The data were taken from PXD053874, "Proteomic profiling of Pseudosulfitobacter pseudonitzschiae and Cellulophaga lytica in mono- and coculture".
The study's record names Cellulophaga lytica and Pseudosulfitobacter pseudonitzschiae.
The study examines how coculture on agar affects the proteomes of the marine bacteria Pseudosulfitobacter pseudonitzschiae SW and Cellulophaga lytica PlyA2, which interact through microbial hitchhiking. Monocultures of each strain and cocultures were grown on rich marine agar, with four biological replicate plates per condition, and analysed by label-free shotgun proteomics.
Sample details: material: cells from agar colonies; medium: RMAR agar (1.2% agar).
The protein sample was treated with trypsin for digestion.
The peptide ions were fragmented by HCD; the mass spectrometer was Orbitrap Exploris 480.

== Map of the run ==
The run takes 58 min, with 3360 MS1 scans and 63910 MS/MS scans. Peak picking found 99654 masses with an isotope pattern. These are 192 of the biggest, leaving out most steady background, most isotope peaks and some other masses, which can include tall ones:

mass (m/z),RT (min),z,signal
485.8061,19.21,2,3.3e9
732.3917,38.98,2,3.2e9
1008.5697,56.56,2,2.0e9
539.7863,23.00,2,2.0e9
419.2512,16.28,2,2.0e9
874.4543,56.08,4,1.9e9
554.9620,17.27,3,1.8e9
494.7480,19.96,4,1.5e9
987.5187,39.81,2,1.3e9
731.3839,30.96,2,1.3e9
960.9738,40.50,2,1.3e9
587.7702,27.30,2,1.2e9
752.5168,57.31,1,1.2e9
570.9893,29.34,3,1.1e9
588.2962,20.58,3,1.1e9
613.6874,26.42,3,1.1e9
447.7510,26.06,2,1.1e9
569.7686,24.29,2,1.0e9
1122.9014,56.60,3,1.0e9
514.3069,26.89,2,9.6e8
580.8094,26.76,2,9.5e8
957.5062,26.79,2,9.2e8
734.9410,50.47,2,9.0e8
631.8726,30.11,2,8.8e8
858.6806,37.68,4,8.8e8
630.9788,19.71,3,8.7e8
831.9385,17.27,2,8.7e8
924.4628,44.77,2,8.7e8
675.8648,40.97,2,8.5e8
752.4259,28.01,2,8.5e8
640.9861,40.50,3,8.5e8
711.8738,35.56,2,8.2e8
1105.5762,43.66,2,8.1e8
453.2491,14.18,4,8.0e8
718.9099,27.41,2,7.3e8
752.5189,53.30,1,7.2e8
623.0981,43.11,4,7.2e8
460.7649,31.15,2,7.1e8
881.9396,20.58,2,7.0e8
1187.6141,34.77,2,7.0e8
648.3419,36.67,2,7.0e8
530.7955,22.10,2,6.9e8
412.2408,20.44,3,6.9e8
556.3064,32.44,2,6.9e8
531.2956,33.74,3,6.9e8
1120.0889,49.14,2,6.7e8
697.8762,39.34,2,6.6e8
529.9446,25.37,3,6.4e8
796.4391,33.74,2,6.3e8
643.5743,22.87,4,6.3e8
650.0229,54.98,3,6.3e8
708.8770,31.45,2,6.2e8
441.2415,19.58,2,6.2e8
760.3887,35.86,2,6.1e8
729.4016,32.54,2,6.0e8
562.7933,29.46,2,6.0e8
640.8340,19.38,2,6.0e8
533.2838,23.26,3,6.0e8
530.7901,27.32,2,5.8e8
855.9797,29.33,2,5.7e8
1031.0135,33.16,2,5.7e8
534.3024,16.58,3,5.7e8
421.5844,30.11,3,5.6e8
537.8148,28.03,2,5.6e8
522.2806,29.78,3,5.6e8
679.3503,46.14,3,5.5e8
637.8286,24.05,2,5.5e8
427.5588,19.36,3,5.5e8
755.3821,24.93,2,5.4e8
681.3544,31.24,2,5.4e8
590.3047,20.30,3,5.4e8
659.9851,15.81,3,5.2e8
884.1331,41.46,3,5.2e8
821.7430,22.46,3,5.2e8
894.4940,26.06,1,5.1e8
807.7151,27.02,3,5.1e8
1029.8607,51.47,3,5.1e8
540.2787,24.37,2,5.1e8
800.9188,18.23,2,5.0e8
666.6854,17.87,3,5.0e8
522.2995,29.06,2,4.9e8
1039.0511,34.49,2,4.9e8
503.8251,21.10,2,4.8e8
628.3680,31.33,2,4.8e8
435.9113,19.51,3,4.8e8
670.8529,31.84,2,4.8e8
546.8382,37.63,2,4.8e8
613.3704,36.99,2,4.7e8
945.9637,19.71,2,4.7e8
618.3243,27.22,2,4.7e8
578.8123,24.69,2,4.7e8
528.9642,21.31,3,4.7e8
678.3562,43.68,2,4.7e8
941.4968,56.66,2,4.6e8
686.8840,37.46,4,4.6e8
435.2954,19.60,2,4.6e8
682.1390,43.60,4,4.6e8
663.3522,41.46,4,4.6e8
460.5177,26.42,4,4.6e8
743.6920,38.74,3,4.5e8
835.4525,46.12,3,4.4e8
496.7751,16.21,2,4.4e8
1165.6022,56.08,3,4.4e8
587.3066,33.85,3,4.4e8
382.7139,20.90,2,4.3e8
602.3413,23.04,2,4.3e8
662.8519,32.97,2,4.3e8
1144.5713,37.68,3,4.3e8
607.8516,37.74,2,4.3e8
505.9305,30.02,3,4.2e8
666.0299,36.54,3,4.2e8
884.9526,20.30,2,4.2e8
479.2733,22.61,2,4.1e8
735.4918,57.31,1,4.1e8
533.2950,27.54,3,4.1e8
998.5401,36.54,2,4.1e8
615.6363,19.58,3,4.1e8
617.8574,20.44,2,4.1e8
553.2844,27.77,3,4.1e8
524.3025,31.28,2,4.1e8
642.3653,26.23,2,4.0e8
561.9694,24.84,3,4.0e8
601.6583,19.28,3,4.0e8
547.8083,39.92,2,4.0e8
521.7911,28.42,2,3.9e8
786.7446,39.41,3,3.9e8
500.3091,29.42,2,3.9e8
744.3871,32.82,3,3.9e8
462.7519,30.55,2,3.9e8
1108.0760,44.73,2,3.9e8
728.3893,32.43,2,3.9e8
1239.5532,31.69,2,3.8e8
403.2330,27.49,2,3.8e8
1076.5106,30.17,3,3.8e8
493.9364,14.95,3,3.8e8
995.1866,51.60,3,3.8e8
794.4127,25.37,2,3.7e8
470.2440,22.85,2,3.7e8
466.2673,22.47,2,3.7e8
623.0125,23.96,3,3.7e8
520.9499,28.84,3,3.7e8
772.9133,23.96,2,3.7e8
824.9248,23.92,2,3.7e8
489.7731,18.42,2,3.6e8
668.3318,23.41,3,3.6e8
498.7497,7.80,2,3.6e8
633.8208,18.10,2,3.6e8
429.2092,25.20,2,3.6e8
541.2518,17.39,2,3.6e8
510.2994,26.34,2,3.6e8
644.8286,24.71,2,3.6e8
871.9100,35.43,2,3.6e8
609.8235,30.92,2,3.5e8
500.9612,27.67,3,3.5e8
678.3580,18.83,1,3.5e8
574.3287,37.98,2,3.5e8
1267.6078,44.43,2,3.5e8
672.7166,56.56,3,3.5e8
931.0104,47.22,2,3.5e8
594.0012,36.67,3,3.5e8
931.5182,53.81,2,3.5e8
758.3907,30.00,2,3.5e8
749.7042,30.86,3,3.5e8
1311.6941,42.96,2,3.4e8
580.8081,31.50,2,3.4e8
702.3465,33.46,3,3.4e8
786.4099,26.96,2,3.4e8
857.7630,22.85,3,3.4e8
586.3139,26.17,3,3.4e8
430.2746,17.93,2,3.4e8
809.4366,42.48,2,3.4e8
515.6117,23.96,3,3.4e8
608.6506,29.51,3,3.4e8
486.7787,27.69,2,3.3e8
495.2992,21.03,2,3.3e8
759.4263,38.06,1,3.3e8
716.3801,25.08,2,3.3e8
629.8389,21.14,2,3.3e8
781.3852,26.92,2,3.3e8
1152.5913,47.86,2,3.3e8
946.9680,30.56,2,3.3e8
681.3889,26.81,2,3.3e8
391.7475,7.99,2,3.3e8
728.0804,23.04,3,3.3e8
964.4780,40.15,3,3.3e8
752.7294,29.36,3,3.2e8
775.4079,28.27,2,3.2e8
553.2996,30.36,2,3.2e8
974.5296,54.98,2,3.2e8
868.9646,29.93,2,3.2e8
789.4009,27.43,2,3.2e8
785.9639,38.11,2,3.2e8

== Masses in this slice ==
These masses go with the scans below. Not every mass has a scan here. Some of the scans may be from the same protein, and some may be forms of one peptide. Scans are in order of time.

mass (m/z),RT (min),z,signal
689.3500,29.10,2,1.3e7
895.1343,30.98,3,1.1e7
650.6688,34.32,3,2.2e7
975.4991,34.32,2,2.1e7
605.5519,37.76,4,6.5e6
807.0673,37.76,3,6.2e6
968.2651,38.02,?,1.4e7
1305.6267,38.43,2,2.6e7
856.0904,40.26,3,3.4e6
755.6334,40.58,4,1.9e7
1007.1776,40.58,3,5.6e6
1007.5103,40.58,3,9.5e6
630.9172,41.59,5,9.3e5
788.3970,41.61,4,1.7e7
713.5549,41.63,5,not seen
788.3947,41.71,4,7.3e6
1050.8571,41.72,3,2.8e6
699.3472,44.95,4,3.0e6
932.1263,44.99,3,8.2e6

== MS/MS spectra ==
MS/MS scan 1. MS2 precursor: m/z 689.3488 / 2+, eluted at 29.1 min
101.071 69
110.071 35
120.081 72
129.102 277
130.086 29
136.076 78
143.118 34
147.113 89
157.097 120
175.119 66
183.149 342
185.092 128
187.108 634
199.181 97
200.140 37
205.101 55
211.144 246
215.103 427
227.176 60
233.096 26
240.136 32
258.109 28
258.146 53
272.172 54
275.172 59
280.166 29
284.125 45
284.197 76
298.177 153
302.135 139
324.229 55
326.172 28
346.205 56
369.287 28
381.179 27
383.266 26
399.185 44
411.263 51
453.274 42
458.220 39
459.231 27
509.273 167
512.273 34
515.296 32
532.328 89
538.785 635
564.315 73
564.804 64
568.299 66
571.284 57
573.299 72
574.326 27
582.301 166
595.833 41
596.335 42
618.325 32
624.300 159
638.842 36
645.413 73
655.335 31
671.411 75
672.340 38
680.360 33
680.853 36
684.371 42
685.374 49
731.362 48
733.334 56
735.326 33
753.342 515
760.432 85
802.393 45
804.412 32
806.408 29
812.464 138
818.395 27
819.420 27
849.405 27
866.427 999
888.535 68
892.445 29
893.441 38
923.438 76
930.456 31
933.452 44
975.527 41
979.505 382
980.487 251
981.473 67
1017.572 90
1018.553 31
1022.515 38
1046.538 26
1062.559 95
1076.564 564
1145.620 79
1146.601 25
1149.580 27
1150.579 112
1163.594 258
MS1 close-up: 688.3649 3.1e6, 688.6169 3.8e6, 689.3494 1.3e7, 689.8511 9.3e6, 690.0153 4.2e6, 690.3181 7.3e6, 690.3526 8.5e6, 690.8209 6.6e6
Candidate peptides:
* DVSPIIEDYAQK 99%
Assignments:
101.071  immonium Q
129.102  y1-18
130.086  y1-17
136.076  immonium Y
147.113  y1
157.097  int. SP-28
183.149  int. PI-28
185.092  int. SP
187.108  a2
199.181  int. II-28
211.144  int. PI
215.103  b2
227.176  int. II
258.146  y2-17
275.172  y2
280.166  int. SPI-18
284.125  b3-18
298.177  int. SPI
302.135  b3
324.229  int. PII
346.205  y3
381.179  b4-18
399.185  b4
411.263  int. SPII
453.274  int. PIIE
509.273  y4
512.273  b5
538.785  y9(2+)
568.299  int. PIIED
573.299  y10-18(2+)
582.301  y10(2+)
624.300  y5
731.362  int. PIIEDY
735.326  y6-18
753.342  y6
849.405  y7-17
866.427  y7
979.505  y8
1076.564  y9
1163.594  y10

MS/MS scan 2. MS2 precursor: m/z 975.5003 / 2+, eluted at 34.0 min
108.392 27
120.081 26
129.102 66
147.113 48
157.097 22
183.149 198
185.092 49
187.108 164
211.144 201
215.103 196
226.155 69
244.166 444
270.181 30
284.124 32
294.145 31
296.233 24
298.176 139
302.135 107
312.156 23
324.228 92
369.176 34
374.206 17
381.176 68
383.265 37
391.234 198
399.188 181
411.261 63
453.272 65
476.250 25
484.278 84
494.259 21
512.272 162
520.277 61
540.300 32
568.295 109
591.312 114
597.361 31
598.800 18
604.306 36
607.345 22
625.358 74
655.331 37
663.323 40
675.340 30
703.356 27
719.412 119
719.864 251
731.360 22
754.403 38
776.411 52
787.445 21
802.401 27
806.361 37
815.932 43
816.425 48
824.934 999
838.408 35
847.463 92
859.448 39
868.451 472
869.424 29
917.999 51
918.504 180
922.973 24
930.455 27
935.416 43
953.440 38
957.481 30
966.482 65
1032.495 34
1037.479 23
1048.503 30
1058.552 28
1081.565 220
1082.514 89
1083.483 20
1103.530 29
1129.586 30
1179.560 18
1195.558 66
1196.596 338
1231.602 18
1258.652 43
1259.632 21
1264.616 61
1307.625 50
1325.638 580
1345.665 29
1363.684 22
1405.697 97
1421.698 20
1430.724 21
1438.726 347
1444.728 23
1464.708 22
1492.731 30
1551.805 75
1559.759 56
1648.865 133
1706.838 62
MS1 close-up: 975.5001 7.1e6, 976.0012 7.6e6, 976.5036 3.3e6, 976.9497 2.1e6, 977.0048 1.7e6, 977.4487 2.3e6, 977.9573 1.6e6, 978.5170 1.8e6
Relative to scan 1, the neutral mass is about 572.30 Da heavier. The peaks in common include scan 1's b2, b3, b4, b5 and y1. Moved by the same mass: scan 1's y2 to 847.463 (y7 here), y3 to 918.504 (y8 here), y4 to 1081.565 (y9 here), y5 to 1196.596 (y10 here), y6 to 1325.638 (y11 here).
Candidate peptides:
* DVSPIIEDYAQKAEFPK 99%
Assignments:
120.081  immonium F
129.102  y1-18
147.113  y1
157.097  int. SP-28
183.149  int. PI-28
185.092  int. SP
187.108  a2
211.144  int. PI
215.103  b2
226.155  y2-18
244.166  y2
284.124  b3-18
298.176  int. SPI
302.135  b3
324.228  int. PII
374.206  y3-17
381.176  b4-18
391.234  y3
399.188  b4
411.261  int. SPII
453.272  int. PIIE
476.250  int. KAEF
484.278  a5
494.259  b5-18
512.272  b5
520.277  y4
568.295  int. PIIED
591.312  y5
597.361  a6
598.800  y10(2+)
607.345  b6-18
625.358  b6
663.323  y11(2+)
719.412  y6
719.864  y12(2+)
731.360  int. PIIEDY
754.403  b7
776.411  y13(2+)
815.932  y14-18(2+)
816.425  y14-17(2+)
824.934  y14(2+)
847.463  y7
859.448  y15-18(2+)
868.451  y15(2+)
869.424  b8
918.504  y8
966.482  p-18(2+)
1032.495  b9
1081.565  y9
1103.530  b10
1179.560  y10-17
1196.596  y10
1231.602  b11
1307.625  y11-18
1325.638  y11
1421.698  y12-17
1430.724  b13
1438.726  y12
1551.805  y13
1559.759  b14
1648.865  y14
1706.838  b15

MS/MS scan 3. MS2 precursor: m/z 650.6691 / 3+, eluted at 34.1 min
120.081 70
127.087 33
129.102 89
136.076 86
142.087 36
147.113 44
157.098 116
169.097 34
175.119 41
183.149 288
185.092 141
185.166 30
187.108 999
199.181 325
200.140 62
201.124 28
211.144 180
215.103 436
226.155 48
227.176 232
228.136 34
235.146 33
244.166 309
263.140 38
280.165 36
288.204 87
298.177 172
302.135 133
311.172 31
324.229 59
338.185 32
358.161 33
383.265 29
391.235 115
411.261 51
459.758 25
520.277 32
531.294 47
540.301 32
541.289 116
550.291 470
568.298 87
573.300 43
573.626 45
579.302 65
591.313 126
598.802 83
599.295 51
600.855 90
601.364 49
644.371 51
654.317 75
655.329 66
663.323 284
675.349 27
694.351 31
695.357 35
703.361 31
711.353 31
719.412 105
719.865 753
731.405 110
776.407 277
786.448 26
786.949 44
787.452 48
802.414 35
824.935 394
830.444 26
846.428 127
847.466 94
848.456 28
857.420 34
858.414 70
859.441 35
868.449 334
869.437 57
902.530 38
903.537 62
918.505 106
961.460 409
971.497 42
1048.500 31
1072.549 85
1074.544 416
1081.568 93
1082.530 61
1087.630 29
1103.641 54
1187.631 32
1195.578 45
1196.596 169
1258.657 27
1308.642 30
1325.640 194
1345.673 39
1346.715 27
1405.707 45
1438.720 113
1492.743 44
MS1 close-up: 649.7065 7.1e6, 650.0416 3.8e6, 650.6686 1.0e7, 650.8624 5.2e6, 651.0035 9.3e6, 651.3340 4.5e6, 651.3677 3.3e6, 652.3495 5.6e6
Same neutral mass as scan 2, at another charge and at about the same time. Recurring here: scan 2's y10(2+), y11, y11(2+), y12, y12(2+), y13(2+), y14(2+) and y15(2+).
Candidate peptides:
* DVSPIIEDYAQKAEFPK 99%
Assignments:
120.081  immonium F
129.102  y1-18
136.076  immonium Y
147.113  y1
157.098  int. SP-28
183.149  int. PI-28
185.092  int. SP
187.108  a2
199.181  int. II-28
200.140  int. KA
211.144  int. PI
215.103  b2
226.155  y2-18
227.176  int. II
244.166  y2
280.165  int. SPI-18
298.177  int. SPI
302.135  b3
324.229  int. PII
358.161  int. IED
391.235  y3
411.261  int. SPII
459.758  y8(2+)
520.277  y4
541.289  y9(2+)
550.291  y14(3+)
568.298  int. PIIED
573.300  y5-18
579.302  y15(3+)
591.313  y5
598.802  y10(2+)
654.317  y11-18(2+)
663.323  y11(2+)
711.353  y12-17(2+)
719.412  y6
719.865  y12(2+)
776.407  y13(2+)
824.935  y14(2+)
830.444  y7-17
847.466  y7
859.441  y15-18(2+)
868.449  y15(2+)
918.505  y8
1081.568  y9
1196.596  y10
1325.640  y11
1438.720  y12

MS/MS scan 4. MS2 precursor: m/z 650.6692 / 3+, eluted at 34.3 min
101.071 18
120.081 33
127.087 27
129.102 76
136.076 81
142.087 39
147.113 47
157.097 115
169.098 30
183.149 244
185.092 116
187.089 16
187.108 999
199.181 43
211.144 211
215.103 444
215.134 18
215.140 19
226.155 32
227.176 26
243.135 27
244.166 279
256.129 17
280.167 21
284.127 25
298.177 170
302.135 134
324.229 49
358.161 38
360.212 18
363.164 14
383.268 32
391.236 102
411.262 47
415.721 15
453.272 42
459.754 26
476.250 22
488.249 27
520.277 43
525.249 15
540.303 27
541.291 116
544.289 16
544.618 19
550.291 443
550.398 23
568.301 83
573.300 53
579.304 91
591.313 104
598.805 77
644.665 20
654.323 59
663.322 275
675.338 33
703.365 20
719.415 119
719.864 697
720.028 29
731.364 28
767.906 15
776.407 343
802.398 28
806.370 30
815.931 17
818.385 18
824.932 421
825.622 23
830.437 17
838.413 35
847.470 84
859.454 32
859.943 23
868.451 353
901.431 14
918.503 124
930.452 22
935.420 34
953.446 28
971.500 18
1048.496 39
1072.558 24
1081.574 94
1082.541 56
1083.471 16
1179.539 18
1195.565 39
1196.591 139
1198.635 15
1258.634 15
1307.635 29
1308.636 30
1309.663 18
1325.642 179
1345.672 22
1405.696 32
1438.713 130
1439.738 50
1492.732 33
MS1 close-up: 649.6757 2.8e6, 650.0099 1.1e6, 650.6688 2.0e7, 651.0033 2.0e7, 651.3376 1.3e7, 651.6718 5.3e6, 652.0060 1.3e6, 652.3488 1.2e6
The same neutral mass as scan 2, at another charge and at about the same time. Recurring here: that scan's y10(2+), y11, y11(2+), y12, y12(2+), y13(2+), y14(2+) and y15(2+).
Candidate peptides:
* DVSPIIEDYAQKAEFPK 99%
Assignments:
101.071  immonium Q
120.081  immonium F
129.102  y1-18
136.076  immonium Y
147.113  y1
157.097  int. SP-28
183.149  int. PI-28
185.092  int. SP
187.108  a2
199.181  int. II-28
211.144  int. PI
215.103  b2
215.140  int. IE-28
226.155  y2-18
227.176  int. II
243.135  int. IE
244.166  y2
280.167  int. SPI-18
284.127  b3-18
298.177  int. SPI
302.135  b3
324.229  int. PII
358.161  int. IED
360.212  y6(2+)
363.164  int. YAQ
391.236  y3
411.262  int. SPII
415.721  y7-17(2+)
453.272  int. PIIE
459.754  y8(2+)
476.250  int. KAEF
520.277  y4
541.291  y9(2+)
550.291  y14(3+)
568.301  int. PIIED
573.300  y5-18
579.304  y15(3+)
591.313  y5
598.805  y10(2+)
644.665  p-18(3+)
654.323  y11-18(2+)
663.322  y11(2+)
719.415  y6
719.864  y12(2+)
731.364  int. PIIEDY
776.407  y13(2+)
815.931  y14-18(2+)
824.932  y14(2+)
830.437  y7-17
847.470  y7
859.454  y15-18(2+)
859.943  y15-17(2+)
868.451  y15(2+)
918.503  y8
1081.574  y9
1196.591  y10
1307.635  y11-18
1308.636  y11-18 iso1
1325.642  y11
1438.713  y12

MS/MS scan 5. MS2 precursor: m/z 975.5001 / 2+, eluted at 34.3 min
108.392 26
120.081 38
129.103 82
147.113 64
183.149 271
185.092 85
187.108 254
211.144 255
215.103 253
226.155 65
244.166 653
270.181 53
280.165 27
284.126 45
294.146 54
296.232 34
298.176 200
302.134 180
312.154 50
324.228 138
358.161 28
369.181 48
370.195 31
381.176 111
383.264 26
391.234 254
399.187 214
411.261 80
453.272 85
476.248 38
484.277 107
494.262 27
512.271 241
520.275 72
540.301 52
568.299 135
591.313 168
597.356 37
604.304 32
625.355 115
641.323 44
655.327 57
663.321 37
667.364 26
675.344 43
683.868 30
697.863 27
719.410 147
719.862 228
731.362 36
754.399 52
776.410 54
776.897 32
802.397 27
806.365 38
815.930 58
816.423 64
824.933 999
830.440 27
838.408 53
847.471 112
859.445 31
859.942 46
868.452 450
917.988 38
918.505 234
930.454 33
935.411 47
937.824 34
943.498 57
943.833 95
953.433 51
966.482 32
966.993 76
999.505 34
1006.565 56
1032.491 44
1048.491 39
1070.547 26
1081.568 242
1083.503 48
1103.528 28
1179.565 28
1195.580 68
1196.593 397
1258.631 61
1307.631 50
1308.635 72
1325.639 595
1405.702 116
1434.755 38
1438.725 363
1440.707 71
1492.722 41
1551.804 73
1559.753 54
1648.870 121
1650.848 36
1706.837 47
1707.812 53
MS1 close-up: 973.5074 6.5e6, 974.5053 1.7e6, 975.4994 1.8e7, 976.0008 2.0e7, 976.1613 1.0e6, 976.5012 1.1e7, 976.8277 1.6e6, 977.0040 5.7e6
Same neutral mass as scan 4, in a different charge state and at about the same time. Recurring here: that scan's y10, y11, y11(2+), y12, y12(2+), y13(2+), y14(2+) and y15(2+).
Candidate peptides:
* DVSPIIEDYAQKAEFPK 99%
Assignments:
120.081  immonium F
129.103  y1-18
147.113  y1
183.149  int. PI-28
185.092  int. SP
187.108  a2
211.144  int. PI
215.103  b2
226.155  y2-18
244.166  y2
280.165  int. SPI-18
284.126  b3-18
298.176  int. SPI
302.134  b3
324.228  int. PII
358.161  int. IED
381.176  b4-18
391.234  y3
399.187  b4
411.261  int. SPII
453.272  int. PIIE
476.248  int. KAEF
484.277  a5
494.262  b5-18
512.271  b5
520.275  y4
568.299  int. PIIED
591.313  y5
597.356  a6
625.355  b6
663.321  y11(2+)
719.410  y6
719.862  y12(2+)
731.362  int. PIIEDY
754.399  b7
776.410  y13(2+)
815.930  y14-18(2+)
816.423  y14-17(2+)
824.933  y14(2+)
830.440  y7-17
847.471  y7
859.445  y15-18(2+)
859.942  y15-17(2+)
868.452  y15(2+)
917.988  y16(2+)
918.505  y8
966.482  p-18(2+)
966.993  p-17(2+)
1032.491  b9
1081.568  y9
1103.528  b10
1179.565  y10-17
1196.593  y10
1307.631  y11-18
1308.635  y11-18 iso1
1325.639  y11
1438.725  y12
1551.804  y13
1559.753  b14
1648.870  y14
1706.837  b15

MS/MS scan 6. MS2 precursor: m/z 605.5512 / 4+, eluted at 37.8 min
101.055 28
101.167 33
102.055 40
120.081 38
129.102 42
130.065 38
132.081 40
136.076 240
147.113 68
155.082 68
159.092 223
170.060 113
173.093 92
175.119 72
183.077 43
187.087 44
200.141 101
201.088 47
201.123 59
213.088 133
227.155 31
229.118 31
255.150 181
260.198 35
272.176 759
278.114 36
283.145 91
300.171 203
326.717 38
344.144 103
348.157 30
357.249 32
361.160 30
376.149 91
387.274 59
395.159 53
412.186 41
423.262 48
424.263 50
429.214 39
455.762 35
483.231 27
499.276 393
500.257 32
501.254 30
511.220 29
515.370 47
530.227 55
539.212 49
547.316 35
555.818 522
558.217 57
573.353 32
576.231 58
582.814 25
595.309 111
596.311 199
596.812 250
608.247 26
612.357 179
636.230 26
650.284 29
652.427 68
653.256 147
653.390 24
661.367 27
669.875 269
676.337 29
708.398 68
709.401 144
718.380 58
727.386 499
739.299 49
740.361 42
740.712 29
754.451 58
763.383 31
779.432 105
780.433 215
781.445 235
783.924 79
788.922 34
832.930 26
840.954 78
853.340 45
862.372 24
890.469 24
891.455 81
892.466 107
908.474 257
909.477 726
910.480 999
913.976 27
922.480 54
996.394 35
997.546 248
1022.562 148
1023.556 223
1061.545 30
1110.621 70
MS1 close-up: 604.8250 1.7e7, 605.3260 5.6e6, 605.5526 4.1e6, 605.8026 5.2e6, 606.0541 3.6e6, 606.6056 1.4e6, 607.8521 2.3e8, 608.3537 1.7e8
Candidate peptides:
* EAPDYYNIDDLLSEEHKLVR 99%
Assignments:
102.055  a1
136.076  immonium Y
173.093  a2
175.119  y1
183.077  b2-18
201.088  b2
326.717  y5(2+)
344.144  int. IDD
376.149  int. PDY
387.274  y3
395.159  b4-18
455.762  y7(2+)
499.276  y8(2+)
515.370  y4
539.212  int. PDYY
555.818  y9(2+)
558.217  b5-18
576.231  b5
612.357  y10(2+)
652.427  y5
653.256  int. PDYYN
661.367  y11-17(2+)
669.875  y11(2+)
718.380  y12-18(2+)
727.386  y12(2+)
739.299  b6
740.361  y18(3+)
783.924  y13(2+)
840.954  y14(2+)
853.340  b7
913.976  y15-17(2+)
922.480  y15(2+)
997.546  y8
1061.545  y17(2+)
1110.621  y9

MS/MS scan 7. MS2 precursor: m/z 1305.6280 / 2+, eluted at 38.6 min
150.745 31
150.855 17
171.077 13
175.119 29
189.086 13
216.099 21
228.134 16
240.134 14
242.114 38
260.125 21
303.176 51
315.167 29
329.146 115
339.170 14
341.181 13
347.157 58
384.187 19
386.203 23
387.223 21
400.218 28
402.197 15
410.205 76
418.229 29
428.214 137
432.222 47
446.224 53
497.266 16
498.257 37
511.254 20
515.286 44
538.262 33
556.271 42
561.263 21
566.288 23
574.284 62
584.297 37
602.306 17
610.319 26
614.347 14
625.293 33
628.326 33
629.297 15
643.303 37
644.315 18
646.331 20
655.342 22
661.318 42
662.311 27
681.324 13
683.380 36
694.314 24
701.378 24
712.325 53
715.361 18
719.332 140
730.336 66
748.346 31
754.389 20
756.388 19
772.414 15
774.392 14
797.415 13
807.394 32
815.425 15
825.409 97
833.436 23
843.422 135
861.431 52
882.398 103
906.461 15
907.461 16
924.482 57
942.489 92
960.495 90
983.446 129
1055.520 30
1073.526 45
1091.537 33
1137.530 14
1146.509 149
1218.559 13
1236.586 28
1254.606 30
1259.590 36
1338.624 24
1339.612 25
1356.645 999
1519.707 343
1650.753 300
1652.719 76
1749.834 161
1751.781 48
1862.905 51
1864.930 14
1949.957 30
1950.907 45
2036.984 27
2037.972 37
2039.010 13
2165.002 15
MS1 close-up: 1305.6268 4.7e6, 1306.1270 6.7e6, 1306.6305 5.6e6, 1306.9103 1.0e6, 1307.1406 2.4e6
Candidate peptides:
* STASVQSSLVMYPIYTYGTEEQR 99%
Assignments:
171.077  b2-18
175.119  y1
189.086  b2
216.099  int. QS
228.134  int. VQ
242.114  b3-18
260.125  b3
303.176  y2
315.167  int. SVQ
329.146  b4-18
347.157  b4
386.203  int. ASVQ
387.223  int. SSLV
402.197  int. SVQS
418.229  a5
428.214  b5-18
432.222  y3
446.224  b5
556.271  b6-18
561.263  y4
574.284  b6
643.303  b7-18
661.318  b7
662.311  y5
719.332  y6
730.336  b8-18
748.346  b8
833.436  a9
843.422  b9-18
861.431  b9
882.398  y7
942.489  b10-18
960.495  b10
983.446  y8
1073.526  b11-18
1091.537  b11
1146.509  y9
1236.586  b12-18
1254.606  b12
1259.590  y10
1338.624  y11-18
1339.612  y11-17
1356.645  y11
1519.707  y12
1650.753  y13
1749.834  y14
1862.905  y15
1949.957  y16
2036.984  y17
2037.972  y17 iso1
2165.002  y18

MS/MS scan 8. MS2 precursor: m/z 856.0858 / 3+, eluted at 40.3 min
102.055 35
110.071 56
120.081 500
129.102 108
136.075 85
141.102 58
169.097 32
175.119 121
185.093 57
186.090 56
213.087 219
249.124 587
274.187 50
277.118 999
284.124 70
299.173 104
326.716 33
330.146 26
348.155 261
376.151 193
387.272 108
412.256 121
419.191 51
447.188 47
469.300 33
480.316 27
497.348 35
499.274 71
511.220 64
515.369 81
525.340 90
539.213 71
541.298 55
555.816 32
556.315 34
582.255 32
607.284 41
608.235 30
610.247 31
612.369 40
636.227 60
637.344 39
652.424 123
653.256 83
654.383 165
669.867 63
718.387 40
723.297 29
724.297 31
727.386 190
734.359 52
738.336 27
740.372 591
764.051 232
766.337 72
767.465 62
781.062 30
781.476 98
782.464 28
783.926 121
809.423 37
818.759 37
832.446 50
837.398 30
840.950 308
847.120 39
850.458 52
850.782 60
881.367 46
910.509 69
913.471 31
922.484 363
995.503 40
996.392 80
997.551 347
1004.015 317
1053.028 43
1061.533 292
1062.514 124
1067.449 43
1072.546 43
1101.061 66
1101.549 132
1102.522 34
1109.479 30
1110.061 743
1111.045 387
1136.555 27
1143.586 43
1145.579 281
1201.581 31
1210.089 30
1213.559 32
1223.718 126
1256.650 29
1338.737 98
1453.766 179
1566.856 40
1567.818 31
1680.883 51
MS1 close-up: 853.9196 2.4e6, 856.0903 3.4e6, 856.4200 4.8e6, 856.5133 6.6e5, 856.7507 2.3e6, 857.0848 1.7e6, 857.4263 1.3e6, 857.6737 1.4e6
Compared with scan 6, this peptide measures about 147.06 Da heavier. Recurring here: scan 6's y10(2+), y11(2+), y12(2+), y13(2+), y14(2+), y15(2+), y17(2+) and y18(3+). Moved by the same mass: that scan's b2 to 348.155 (b3 here), b5 to 723.297 (b6 here).
Candidate peptides:
* FEAPDYYNIDDLLSEEHKLVR 99%
Assignments:
102.055  immonium E
110.071  immonium H
120.081  immonium F
136.075  immonium Y
141.102  int. AP-28
169.097  int. AP
175.119  y1
185.093  int. PD-28
213.087  int. PD
249.124  a2
274.187  y2
277.118  b2
284.124  int. APD
326.716  y5(2+)
330.146  b3-18
348.155  b3
376.151  int. PDY
387.272  y3
447.188  int. APDY
499.274  y8(2+)
515.369  y4
539.213  int. PDYY
555.816  y9(2+)
556.315  y9(2+) iso1
612.369  y10(2+)
652.424  y5
653.256  int. PDYYN
669.867  y11(2+)
718.387  y12-18(2+)
723.297  b6
727.386  y12(2+)
740.372  y18(3+)
764.051  y19(3+)
766.337  int. PDYYNI
781.476  y6
783.926  y13(2+)
832.446  y14-17(2+)
840.950  y14(2+)
910.509  y7
913.471  y15-18(2+)
922.484  y15(2+)
995.503  y16-17(2+)
997.551  y8
1004.015  y16(2+)
1053.028  y17-17(2+)
1061.533  y17(2+)
1101.061  y18-18(2+)
1101.549  y18-17(2+)
1110.061  y18(2+)
1136.555  y19-18(2+)
1145.579  y19(2+)
1201.581  y20-17(2+)
1210.089  y20(2+)
1223.718  y10
1338.737  y11
1453.766  y12
1566.856  y13
1680.883  y14

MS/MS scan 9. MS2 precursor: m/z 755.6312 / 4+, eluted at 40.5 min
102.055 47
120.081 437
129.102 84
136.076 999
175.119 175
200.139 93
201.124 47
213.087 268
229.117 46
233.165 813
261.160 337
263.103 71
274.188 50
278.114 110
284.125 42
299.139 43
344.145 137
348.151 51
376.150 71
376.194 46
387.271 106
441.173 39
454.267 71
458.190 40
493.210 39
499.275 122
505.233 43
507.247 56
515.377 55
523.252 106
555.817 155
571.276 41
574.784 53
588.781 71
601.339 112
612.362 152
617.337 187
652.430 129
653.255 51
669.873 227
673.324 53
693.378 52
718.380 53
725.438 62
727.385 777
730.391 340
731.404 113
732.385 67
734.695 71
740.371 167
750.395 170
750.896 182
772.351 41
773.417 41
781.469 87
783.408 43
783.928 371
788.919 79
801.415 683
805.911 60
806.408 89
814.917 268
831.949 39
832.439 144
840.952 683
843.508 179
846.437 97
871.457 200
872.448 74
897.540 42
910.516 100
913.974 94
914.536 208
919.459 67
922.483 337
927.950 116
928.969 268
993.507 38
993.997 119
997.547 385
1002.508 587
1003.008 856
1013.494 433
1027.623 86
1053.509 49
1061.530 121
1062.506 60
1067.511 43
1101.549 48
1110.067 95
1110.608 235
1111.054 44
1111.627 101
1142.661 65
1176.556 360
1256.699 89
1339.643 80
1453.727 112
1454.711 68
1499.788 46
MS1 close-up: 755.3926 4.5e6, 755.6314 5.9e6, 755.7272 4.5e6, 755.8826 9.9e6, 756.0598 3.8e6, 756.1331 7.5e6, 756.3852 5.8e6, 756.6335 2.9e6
Compared with scan 8, this peptide measures about 453.26 Da heavier. The peaks in common include scan 8's y11(2+), y12(2+), y13(2+), y14(2+), y15(2+), y17(2+), y18(2+) and y18(3+). Shifted by that mass: that scan's b3 to 801.415 (b7 here), b6 to 1176.556 (b10 here).
Candidate peptides:
* KPDLFEAPDYYNIDDLLSEEHKLVR 99%
Assignments:
102.055  immonium E
120.081  immonium F
136.076  immonium Y
175.119  y1
201.124  int. LS
213.087  int. PD
229.117  int. DL
261.160  y6(3+)
274.188  y2
278.114  int. YN
284.125  int. APD
344.145  int. IDD
376.150  int. PDY
387.271  y3
454.267  b4
458.190  int. NIDD
499.275  y8(2+)
505.233  int. DLFE
507.247  b9(2+)
555.817  y9(2+)
588.781  b10(2+)
601.339  b5
612.362  y10(2+)
652.430  y5
653.255  int. PDYYN
669.873  y11(2+)
673.324  int. PDLFEA
718.380  y12-18(2+)
727.385  y12(2+)
740.371  y18(3+)
773.417  a7
781.469  y6
783.408  b7-18
783.928  y13(2+)
801.415  b7
831.949  y14-18(2+)
832.439  y14-17(2+)
840.952  y14(2+)
910.516  y7
913.974  y15-17(2+)
922.483  y15(2+)
997.547  y8
1013.494  b9
1061.530  y17(2+)
1101.549  y18-17(2+)
1110.067  y18(2+)
1176.556  b10
Probable second peptide in the scan: FIFDIENENDLALINEAKR, charge 3, m/z 755.40; its peaks: b4 523.252, y5 617.337, y7 843.508, y9 1027.623, y10 1142.661, y11 1256.699, y13 1499.788

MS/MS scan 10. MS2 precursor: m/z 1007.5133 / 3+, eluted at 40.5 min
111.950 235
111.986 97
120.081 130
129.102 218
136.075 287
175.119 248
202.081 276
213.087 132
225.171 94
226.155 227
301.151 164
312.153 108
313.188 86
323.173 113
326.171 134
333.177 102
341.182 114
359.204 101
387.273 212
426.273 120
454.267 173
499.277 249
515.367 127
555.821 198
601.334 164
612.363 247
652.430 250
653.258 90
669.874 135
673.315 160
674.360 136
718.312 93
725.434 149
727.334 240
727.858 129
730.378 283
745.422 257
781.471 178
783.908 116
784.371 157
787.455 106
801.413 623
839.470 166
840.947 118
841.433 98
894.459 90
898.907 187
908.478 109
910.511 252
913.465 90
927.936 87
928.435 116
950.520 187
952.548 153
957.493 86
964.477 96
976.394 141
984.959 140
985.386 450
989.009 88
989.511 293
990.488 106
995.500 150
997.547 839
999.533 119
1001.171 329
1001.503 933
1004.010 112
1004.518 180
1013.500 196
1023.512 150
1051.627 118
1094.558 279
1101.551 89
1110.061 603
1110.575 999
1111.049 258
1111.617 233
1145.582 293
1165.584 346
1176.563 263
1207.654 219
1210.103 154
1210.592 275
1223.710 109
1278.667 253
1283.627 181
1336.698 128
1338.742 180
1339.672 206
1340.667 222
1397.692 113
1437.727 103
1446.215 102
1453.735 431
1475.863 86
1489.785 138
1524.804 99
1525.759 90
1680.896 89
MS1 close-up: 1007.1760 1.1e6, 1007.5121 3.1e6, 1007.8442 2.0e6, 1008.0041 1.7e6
Candidate peptides:
* KPDLFEAPDYYNIDDLLSEEHKLVR selected as M+1 99%
Assignments:
120.081  immonium F
136.075  immonium Y
175.119  y1
213.087  int. PD
226.155  b2
313.188  a3
323.173  b3-18
326.171  int. PDL
341.182  b3
387.273  y3
426.273  a4
454.267  b4
499.277  y8(2+)
515.367  y4
555.821  y9(2+)
601.334  b5
612.363  y10(2+)
652.430  y5
653.258  int. PDYYN
669.874  y11(2+)
727.334  b12(2+)
730.378  b6
781.471  y6
801.413  b7
840.947  y14(2+)
898.907  b15(2+)
910.511  y7
913.465  y15-18(2+)
964.477  y24(3+)
995.500  b9-18
997.547  y8
1001.171  p-18(3+)
1001.503  p-17(3+)
1004.010  y16(2+)
1004.518  y16(2+) iso1
1013.500  b9
1101.551  y18-17(2+)
1110.061  y18(2+)
1145.582  y19(2+)
1176.563  b10
1210.103  y20(2+)
1223.710  y10
1283.627  y21(2+)
1338.742  y11
1397.692  y23(2+)
1446.215  y24(2+)
1680.896  y14

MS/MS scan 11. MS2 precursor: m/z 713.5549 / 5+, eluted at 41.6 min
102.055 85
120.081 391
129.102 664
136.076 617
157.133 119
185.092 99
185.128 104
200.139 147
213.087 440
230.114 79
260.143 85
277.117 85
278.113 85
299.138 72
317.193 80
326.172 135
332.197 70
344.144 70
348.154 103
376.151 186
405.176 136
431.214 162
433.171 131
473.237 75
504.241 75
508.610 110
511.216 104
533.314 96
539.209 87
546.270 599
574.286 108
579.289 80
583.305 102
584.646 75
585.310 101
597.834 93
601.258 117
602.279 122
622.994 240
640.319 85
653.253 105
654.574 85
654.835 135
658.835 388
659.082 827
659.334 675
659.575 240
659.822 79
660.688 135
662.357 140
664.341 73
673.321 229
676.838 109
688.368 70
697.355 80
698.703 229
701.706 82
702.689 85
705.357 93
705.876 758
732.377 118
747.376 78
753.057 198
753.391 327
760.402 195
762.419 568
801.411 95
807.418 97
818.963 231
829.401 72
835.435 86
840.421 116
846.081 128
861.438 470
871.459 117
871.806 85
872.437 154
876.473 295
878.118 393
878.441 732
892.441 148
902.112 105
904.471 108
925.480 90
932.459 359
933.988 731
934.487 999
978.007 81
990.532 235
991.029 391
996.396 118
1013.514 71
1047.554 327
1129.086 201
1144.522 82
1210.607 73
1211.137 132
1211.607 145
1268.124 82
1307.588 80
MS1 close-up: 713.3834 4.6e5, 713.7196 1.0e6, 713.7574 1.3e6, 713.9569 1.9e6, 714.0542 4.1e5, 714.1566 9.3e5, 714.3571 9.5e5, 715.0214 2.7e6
Candidate peptides:
* MKPDLFEAPDYYNIDDLLSEEHKLVRDAAR 99%
Assignments:
102.055  immonium E
120.081  immonium F
136.076  immonium Y
260.143  b2
317.193  y3
326.172  int. PDL
344.144  int. IDD
348.154  int. FEA
376.151  int. PDY
431.214  b7(2+)
473.237  int. PDLF
508.610  y13(3+)
533.314  y9(2+)
584.646  y15(3+)
585.310  b5
597.834  y10(2+)
602.279  int. PDLFE
622.994  y16(3+)
653.253  int. PDYYN
660.688  y17(3+)
662.357  y11(2+)
673.321  int. PDLFEA
697.355  y12-17(2+)
698.703  y18(3+)
705.876  y12(2+)
732.377  b6
753.057  y19(3+)
753.391  y19(3+) iso1
762.419  y13(2+)
807.418  y20(3+)
818.963  y14(2+)
876.473  y15(2+)
878.118  y22(3+)
925.480  y16-17(2+)
932.459  b8
933.988  y16(2+)
934.487  y16(2+) iso1
990.532  y17(2+)
991.029  y17(2+) iso1
1047.554  y18(2+)
1129.086  y19(2+)
1144.522  b10
1210.607  y20(2+)
1268.124  y21(2+)
1307.588  b11

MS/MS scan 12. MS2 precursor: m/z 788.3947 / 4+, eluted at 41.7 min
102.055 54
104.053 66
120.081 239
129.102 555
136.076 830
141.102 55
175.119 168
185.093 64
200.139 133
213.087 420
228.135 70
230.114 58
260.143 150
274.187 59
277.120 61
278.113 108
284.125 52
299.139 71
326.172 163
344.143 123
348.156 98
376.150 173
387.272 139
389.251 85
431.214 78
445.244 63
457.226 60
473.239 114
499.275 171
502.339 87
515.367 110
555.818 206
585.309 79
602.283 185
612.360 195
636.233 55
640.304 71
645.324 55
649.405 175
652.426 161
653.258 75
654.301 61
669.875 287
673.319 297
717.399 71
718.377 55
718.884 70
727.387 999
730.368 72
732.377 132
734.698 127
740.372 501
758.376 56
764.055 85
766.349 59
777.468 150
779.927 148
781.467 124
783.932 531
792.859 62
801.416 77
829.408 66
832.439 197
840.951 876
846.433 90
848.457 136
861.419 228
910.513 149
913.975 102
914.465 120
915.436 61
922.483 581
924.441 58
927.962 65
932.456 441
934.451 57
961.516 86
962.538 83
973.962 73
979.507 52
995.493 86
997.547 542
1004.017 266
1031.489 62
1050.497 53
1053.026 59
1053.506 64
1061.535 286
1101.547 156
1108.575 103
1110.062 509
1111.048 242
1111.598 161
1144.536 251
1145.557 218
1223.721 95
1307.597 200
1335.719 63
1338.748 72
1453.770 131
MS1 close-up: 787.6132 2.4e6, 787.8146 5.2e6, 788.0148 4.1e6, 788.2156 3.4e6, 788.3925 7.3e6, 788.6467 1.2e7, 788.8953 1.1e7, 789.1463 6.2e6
Compared with scan 9, this peptide measures about 131.05 Da heavier. Recurring here: scan 9's y11(2+), y12(2+), y13(2+), y14(2+), y15(2+), y17(2+), y18(2+) and y18(3+). Shifted by that mass: that scan's b4 to 585.309 (b5 here), b5 to 732.377 (b6 here), b7 to 932.456 (b8 here), b9 to 1144.536 (b10 here), b10 to 1307.597 (b11 here).
Candidate peptides:
* MKPDLFEAPDYYNIDDLLSEEHKLVR 99%
Assignments:
102.055  immonium E
104.053  immonium M
120.081  immonium F
136.076  immonium Y
175.119  y1
185.093  int. PD-28
200.139  int. NI-28
213.087  int. PD
228.135  int. NI
260.143  b2
274.187  y2
277.120  int. FE
278.113  int. YN
284.125  int. APD
326.172  int. PDL
344.143  int. IDD
348.156  int. FEA
376.150  int. PDY
387.272  y3
431.214  b7(2+)
473.239  int. PDLF
499.275  y8(2+)
515.367  y4
555.818  y9(2+)
585.309  b5
602.283  int. PDLFE
612.360  y10(2+)
652.426  y5
653.258  int. PDYYN
654.301  b11(2+)
669.875  y11(2+)
673.319  int. PDLFEA
718.377  y12-18(2+)
718.884  y12-17(2+)
727.387  y12(2+)
732.377  b6
740.372  y18(3+)
764.055  y19(3+)
781.467  y6
783.932  y13(2+)
792.859  b13(2+)
832.439  y14-17(2+)
840.951  y14(2+)
861.419  b7
910.513  y7
913.975  y15-17(2+)
915.436  b8-17
922.483  y15(2+)
932.456  b8
995.493  y16-17(2+)
997.547  y8
1004.017  y16(2+)
1053.026  y17-17(2+)
1061.535  y17(2+)
1101.547  y18-17(2+)
1110.062  y18(2+)
1144.536  b10
1223.721  y10
1307.597  b11
1338.748  y11
1453.770  y12
Probable second peptide in the scan: APAVEHPDEMWDKVIEVNQNAQFILTR, charge 4, m/z 788.40; its peaks: y3 389.251, y4 502.339, y5 649.405, y6 777.468, y8 962.538

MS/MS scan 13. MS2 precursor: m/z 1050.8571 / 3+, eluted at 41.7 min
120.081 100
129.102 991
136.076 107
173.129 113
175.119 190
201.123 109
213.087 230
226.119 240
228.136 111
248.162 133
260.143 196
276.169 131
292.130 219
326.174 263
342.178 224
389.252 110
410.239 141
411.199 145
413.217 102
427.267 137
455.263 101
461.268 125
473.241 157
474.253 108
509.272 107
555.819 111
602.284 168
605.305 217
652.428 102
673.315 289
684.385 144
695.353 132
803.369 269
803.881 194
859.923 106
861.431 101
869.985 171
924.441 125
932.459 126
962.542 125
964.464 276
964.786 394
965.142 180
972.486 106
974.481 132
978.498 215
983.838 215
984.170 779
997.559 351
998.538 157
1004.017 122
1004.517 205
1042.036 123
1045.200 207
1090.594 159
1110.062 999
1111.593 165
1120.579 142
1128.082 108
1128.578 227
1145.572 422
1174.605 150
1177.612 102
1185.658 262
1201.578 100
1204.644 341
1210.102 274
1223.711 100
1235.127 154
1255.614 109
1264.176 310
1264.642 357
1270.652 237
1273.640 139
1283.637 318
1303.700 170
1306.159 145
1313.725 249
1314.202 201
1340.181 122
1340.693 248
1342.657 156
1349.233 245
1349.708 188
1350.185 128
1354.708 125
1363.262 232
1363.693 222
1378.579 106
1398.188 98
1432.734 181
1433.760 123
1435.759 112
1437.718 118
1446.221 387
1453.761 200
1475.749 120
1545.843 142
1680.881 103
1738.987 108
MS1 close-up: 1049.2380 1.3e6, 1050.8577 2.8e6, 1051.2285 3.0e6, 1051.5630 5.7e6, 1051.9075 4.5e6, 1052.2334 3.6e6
Same neutral mass as scan 12, in a different charge state and at about the same time. Recurring here: scan 12's y1, y5, y8, y9(2+), y10, y12, y16(2+) and y18(2+).
Candidate peptides:
* MKPDLFEAPDYYNIDDLLSEEHKLVR 99%
Assignments:
120.081  immonium F
136.076  immonium Y
175.119  y1
260.143  b2
326.174  int. PDL
473.241  int. PDLF
555.819  y9(2+)
602.284  int. PDLFE
652.428  y5
861.431  b7
932.459  b8
997.559  y8
1004.017  y16(2+)
1004.517  y16(2+) iso1
1110.062  y18(2+)
1145.572  y19(2+)
1201.578  y20-17(2+)
1210.102  y20(2+)
1223.711  y10
1283.637  y21(2+)
1340.181  y22(2+)
1340.693  y22(2+) iso1
1435.759  y12-18
1437.718  y24-17(2+)
1446.221  y24(2+)
1453.761  y12
1680.881  y14
Probable second peptide in the scan: APAVEHPDEMWDKVIEVNQNAQFILTR, charge 3, m/z 1050.86; its peaks: y2 276.169, y3 389.252, b6 605.305, y8 962.542, y10 1204.644, b12 1378.579, y13 1545.843

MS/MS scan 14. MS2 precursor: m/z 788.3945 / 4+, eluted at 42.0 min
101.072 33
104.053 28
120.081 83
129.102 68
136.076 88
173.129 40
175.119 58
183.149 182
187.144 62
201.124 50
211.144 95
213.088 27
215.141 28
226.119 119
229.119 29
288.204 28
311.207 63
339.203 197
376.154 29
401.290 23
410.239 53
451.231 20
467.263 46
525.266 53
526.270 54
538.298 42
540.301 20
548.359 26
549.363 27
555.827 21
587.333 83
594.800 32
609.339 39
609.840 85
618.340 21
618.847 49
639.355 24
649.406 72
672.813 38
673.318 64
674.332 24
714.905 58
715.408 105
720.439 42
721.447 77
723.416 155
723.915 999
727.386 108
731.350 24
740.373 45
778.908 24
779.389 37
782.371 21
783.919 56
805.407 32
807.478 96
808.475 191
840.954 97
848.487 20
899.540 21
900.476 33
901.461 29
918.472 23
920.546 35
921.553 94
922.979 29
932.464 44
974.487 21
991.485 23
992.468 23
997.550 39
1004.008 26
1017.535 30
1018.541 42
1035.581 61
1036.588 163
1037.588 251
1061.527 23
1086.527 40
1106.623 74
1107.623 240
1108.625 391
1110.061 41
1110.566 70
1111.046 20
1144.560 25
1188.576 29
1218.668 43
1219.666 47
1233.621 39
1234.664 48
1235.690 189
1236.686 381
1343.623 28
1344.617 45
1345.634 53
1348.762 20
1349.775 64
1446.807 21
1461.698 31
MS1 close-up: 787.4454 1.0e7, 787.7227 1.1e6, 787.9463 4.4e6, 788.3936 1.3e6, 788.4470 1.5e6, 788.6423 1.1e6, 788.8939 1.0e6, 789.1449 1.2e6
Same neutral mass as scan 13, at another charge and at about the same time. The peaks in common include scan 13's b8, y1, y8, y9(2+), y16(2+) and y18(2+).
Candidate peptides:
* MKPDLFEAPDYYNIDDLLSEEHKLVR 90%
Assignments:
104.053  immonium M
120.081  immonium F
136.076  immonium Y
175.119  y1
555.827  y9(2+)
727.386  y12(2+)
740.373  y18(3+)
783.919  y13(2+)
840.954  y14(2+)
932.464  b8
997.550  y8
1004.008  y16(2+)
1061.527  y17(2+)
1110.061  y18(2+)
1110.566  y18(2+) iso1
Probable second peptide in the scan: GAPIQADLSATFLLR, charge 2, m/z 786.94; its peaks: b3 226.119, y2 288.204, b4 339.203, y3 401.290, b5 467.263, b6 538.298, y4 548.359, y5 649.406, y6 720.439, y7 807.478, y9 1035.581, y10 1106.623

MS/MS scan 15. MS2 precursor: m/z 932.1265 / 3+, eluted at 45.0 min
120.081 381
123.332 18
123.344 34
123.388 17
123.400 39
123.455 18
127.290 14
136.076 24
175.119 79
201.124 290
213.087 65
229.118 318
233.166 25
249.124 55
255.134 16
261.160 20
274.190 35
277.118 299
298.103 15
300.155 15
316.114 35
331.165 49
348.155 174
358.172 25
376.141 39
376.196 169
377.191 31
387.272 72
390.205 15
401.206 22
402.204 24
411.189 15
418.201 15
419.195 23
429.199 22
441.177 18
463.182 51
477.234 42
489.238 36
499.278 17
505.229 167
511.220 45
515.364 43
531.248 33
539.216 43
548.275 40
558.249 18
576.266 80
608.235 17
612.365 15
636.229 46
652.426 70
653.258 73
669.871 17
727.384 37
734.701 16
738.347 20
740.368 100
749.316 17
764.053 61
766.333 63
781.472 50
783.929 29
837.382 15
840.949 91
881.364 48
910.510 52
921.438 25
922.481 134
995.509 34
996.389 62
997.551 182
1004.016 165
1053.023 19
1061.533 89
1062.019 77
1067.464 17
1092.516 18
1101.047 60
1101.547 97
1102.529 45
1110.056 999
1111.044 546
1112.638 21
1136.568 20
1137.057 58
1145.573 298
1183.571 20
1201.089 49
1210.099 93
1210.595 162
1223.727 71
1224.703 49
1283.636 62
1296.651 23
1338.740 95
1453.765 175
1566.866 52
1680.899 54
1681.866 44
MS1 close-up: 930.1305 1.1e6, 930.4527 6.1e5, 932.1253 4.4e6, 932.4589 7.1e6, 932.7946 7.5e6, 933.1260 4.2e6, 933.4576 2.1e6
Relative to scan 9, this peptide measures about 225.14 Da lighter. Recurring here: scan 9's y10(2+), y11(2+), y12(2+), y13(2+), y14(2+), y15(2+), y17(2+) and y18(2+). Moved by the same mass: scan 9's b7 to 576.266 (b5 here).
Candidate peptides:
* DLFEAPDYYNIDDLLSEEHKLVR 99%
Assignments:
120.081  immonium F
136.076  immonium Y
175.119  y1
201.124  a2
213.087  int. PD
229.118  b2
233.166  int. LF-28
249.124  int. FE-28
261.160  int. LF
274.190  y2
277.118  int. FE
348.155  int. FEA
358.172  b3-18
387.272  y3
390.205  int. LFE
441.177  int. YYN
477.234  a4
499.278  y8(2+)
505.229  b4
515.364  y4
539.216  int. PDYY
548.275  a5
558.249  b5-18
576.266  b5
612.365  y10(2+)
652.426  y5
653.258  int. PDYYN
669.871  y11(2+)
727.384  y12(2+)
781.472  y6
783.929  y13(2+)
840.949  y14(2+)
910.510  y7
922.481  y15(2+)
995.509  y16-17(2+)
997.551  y8
1004.016  y16(2+)
1053.023  y17-17(2+)
1061.533  y17(2+)
1101.047  y18-18(2+)
1101.547  y18-17(2+)
1110.056  y18(2+)
1136.568  y19-18(2+)
1137.057  y19-17(2+)
1145.573  y19(2+)
1201.089  y20-18(2+)
1210.099  y20(2+)
1210.595  y20(2+) iso1
1223.727  y10
1283.636  y21(2+)
1338.740  y11
1453.765  y12
1566.866  y13
1680.899  y14

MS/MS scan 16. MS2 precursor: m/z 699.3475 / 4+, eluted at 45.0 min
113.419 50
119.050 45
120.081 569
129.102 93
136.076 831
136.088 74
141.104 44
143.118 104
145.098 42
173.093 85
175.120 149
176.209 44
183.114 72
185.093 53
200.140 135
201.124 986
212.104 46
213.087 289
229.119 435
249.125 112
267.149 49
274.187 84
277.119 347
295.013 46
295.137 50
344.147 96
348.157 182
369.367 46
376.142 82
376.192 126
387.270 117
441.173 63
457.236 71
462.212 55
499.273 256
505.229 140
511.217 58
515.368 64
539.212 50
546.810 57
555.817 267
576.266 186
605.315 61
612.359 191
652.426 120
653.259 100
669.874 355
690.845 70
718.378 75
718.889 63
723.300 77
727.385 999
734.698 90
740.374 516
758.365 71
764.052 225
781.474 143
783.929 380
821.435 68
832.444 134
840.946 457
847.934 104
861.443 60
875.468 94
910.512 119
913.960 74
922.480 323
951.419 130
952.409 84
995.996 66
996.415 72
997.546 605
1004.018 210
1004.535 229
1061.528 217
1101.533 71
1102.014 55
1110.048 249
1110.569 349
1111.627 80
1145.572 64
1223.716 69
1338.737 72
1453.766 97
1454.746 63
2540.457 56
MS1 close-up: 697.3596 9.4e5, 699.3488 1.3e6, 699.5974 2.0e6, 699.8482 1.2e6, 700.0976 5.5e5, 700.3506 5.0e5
The same neutral mass as scan 15, at another charge and at about the same time. The peaks in common include scan 15's y12(2+), y13(2+), y14(2+), y15(2+), y16(2+), y17(2+), y18(2+) and y19(2+).
Candidate peptides:
* DLFEAPDYYNIDDLLSEEHKLVR 99%
Assignments:
120.081  immonium F
136.076  immonium Y
175.120  y1
185.093  int. PD-28
201.124  a2
213.087  int. PD
229.119  b2
249.125  int. FE-28
274.187  y2
277.119  int. FE
344.147  int. IDD
348.157  int. FEA
376.192  b3
387.270  y3
499.273  y8(2+)
505.229  b4
515.368  y4
539.212  int. PDYY
546.810  y9-18(2+)
555.817  y9(2+)
576.266  b5
612.359  y10(2+)
652.426  y5
653.259  int. PDYYN
669.874  y11(2+)
718.378  y12-18(2+)
727.385  y12(2+)
740.374  y18(3+)
764.052  y19(3+)
781.474  y6
783.929  y13(2+)
832.444  y14-17(2+)
840.946  y14(2+)
910.512  y7
913.960  y15-17(2+)
922.480  y15(2+)
951.419  b8
997.546  y8
1004.018  y16(2+)
1061.528  y17(2+)
1101.533  y18-17(2+)
1110.048  y18(2+)
1145.572  y19(2+)
1223.716  y10
1338.737  y11
1453.766  y12

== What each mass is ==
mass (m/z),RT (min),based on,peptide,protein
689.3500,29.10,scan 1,DVSPIIEDYAQK,Glutaryl-CoA dehydrogenase (F0RAW2)
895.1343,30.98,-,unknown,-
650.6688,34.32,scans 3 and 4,DVSPIIEDYAQKAEFPK,Glutaryl-CoA dehydrogenase (F0RAW2)
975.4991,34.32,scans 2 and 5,DVSPIIEDYAQKAEFPK,Glutaryl-CoA dehydrogenase (F0RAW2)
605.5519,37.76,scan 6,EAPDYYNIDDLLSEEHKLVR,Glutaryl-CoA dehydrogenase (F0RAW2)
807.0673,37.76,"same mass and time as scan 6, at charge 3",EAPDYYNIDDLLSEEHKLVR,Glutaryl-CoA dehydrogenase (F0RAW2)
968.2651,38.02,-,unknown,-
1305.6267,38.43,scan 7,STASVQSSLVMYPIYTYGTEEQR,Glutaryl-CoA dehydrogenase (F0RAW2)
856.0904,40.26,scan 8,FEAPDYYNIDDLLSEEHKLVR,Glutaryl-CoA dehydrogenase (F0RAW2)
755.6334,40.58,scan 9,KPDLFEAPDYYNIDDLLSEEHKLVR,Glutaryl-CoA dehydrogenase (F0RAW2)
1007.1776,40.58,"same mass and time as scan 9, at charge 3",KPDLFEAPDYYNIDDLLSEEHKLVR,Glutaryl-CoA dehydrogenase (F0RAW2)
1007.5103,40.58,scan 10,KPDLFEAPDYYNIDDLLSEEHKLVR selected as M+1,Glutaryl-CoA dehydrogenase (F0RAW2)
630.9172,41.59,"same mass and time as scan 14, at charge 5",MKPDLFEAPDYYNIDDLLSEEHKLVR,Glutaryl-CoA dehydrogenase (F0RAW2)
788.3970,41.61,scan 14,MKPDLFEAPDYYNIDDLLSEEHKLVR,Glutaryl-CoA dehydrogenase (F0RAW2)
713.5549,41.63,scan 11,MKPDLFEAPDYYNIDDLLSEEHKLVRDAAR,Glutaryl-CoA dehydrogenase (F0RAW2)
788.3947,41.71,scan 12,MKPDLFEAPDYYNIDDLLSEEHKLVR,Glutaryl-CoA dehydrogenase (F0RAW2)
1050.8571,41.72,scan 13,MKPDLFEAPDYYNIDDLLSEEHKLVR,Glutaryl-CoA dehydrogenase (F0RAW2)
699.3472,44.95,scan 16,DLFEAPDYYNIDDLLSEEHKLVR,Glutaryl-CoA dehydrogenase (F0RAW2)
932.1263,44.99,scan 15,DLFEAPDYYNIDDLLSEEHKLVR,Glutaryl-CoA dehydrogenase (F0RAW2)

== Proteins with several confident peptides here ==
- Scans 1, 2, 3, 4, 5, 6, 7, 8, 9, 10, 11, 12, 13, 14, 15 and 16: 9 peptides of Glutaryl-CoA dehydrogenase (Celly_1694, F0RAW2). These scans cover residues 1-30, 36-52 and 98-120 of its 392 residues.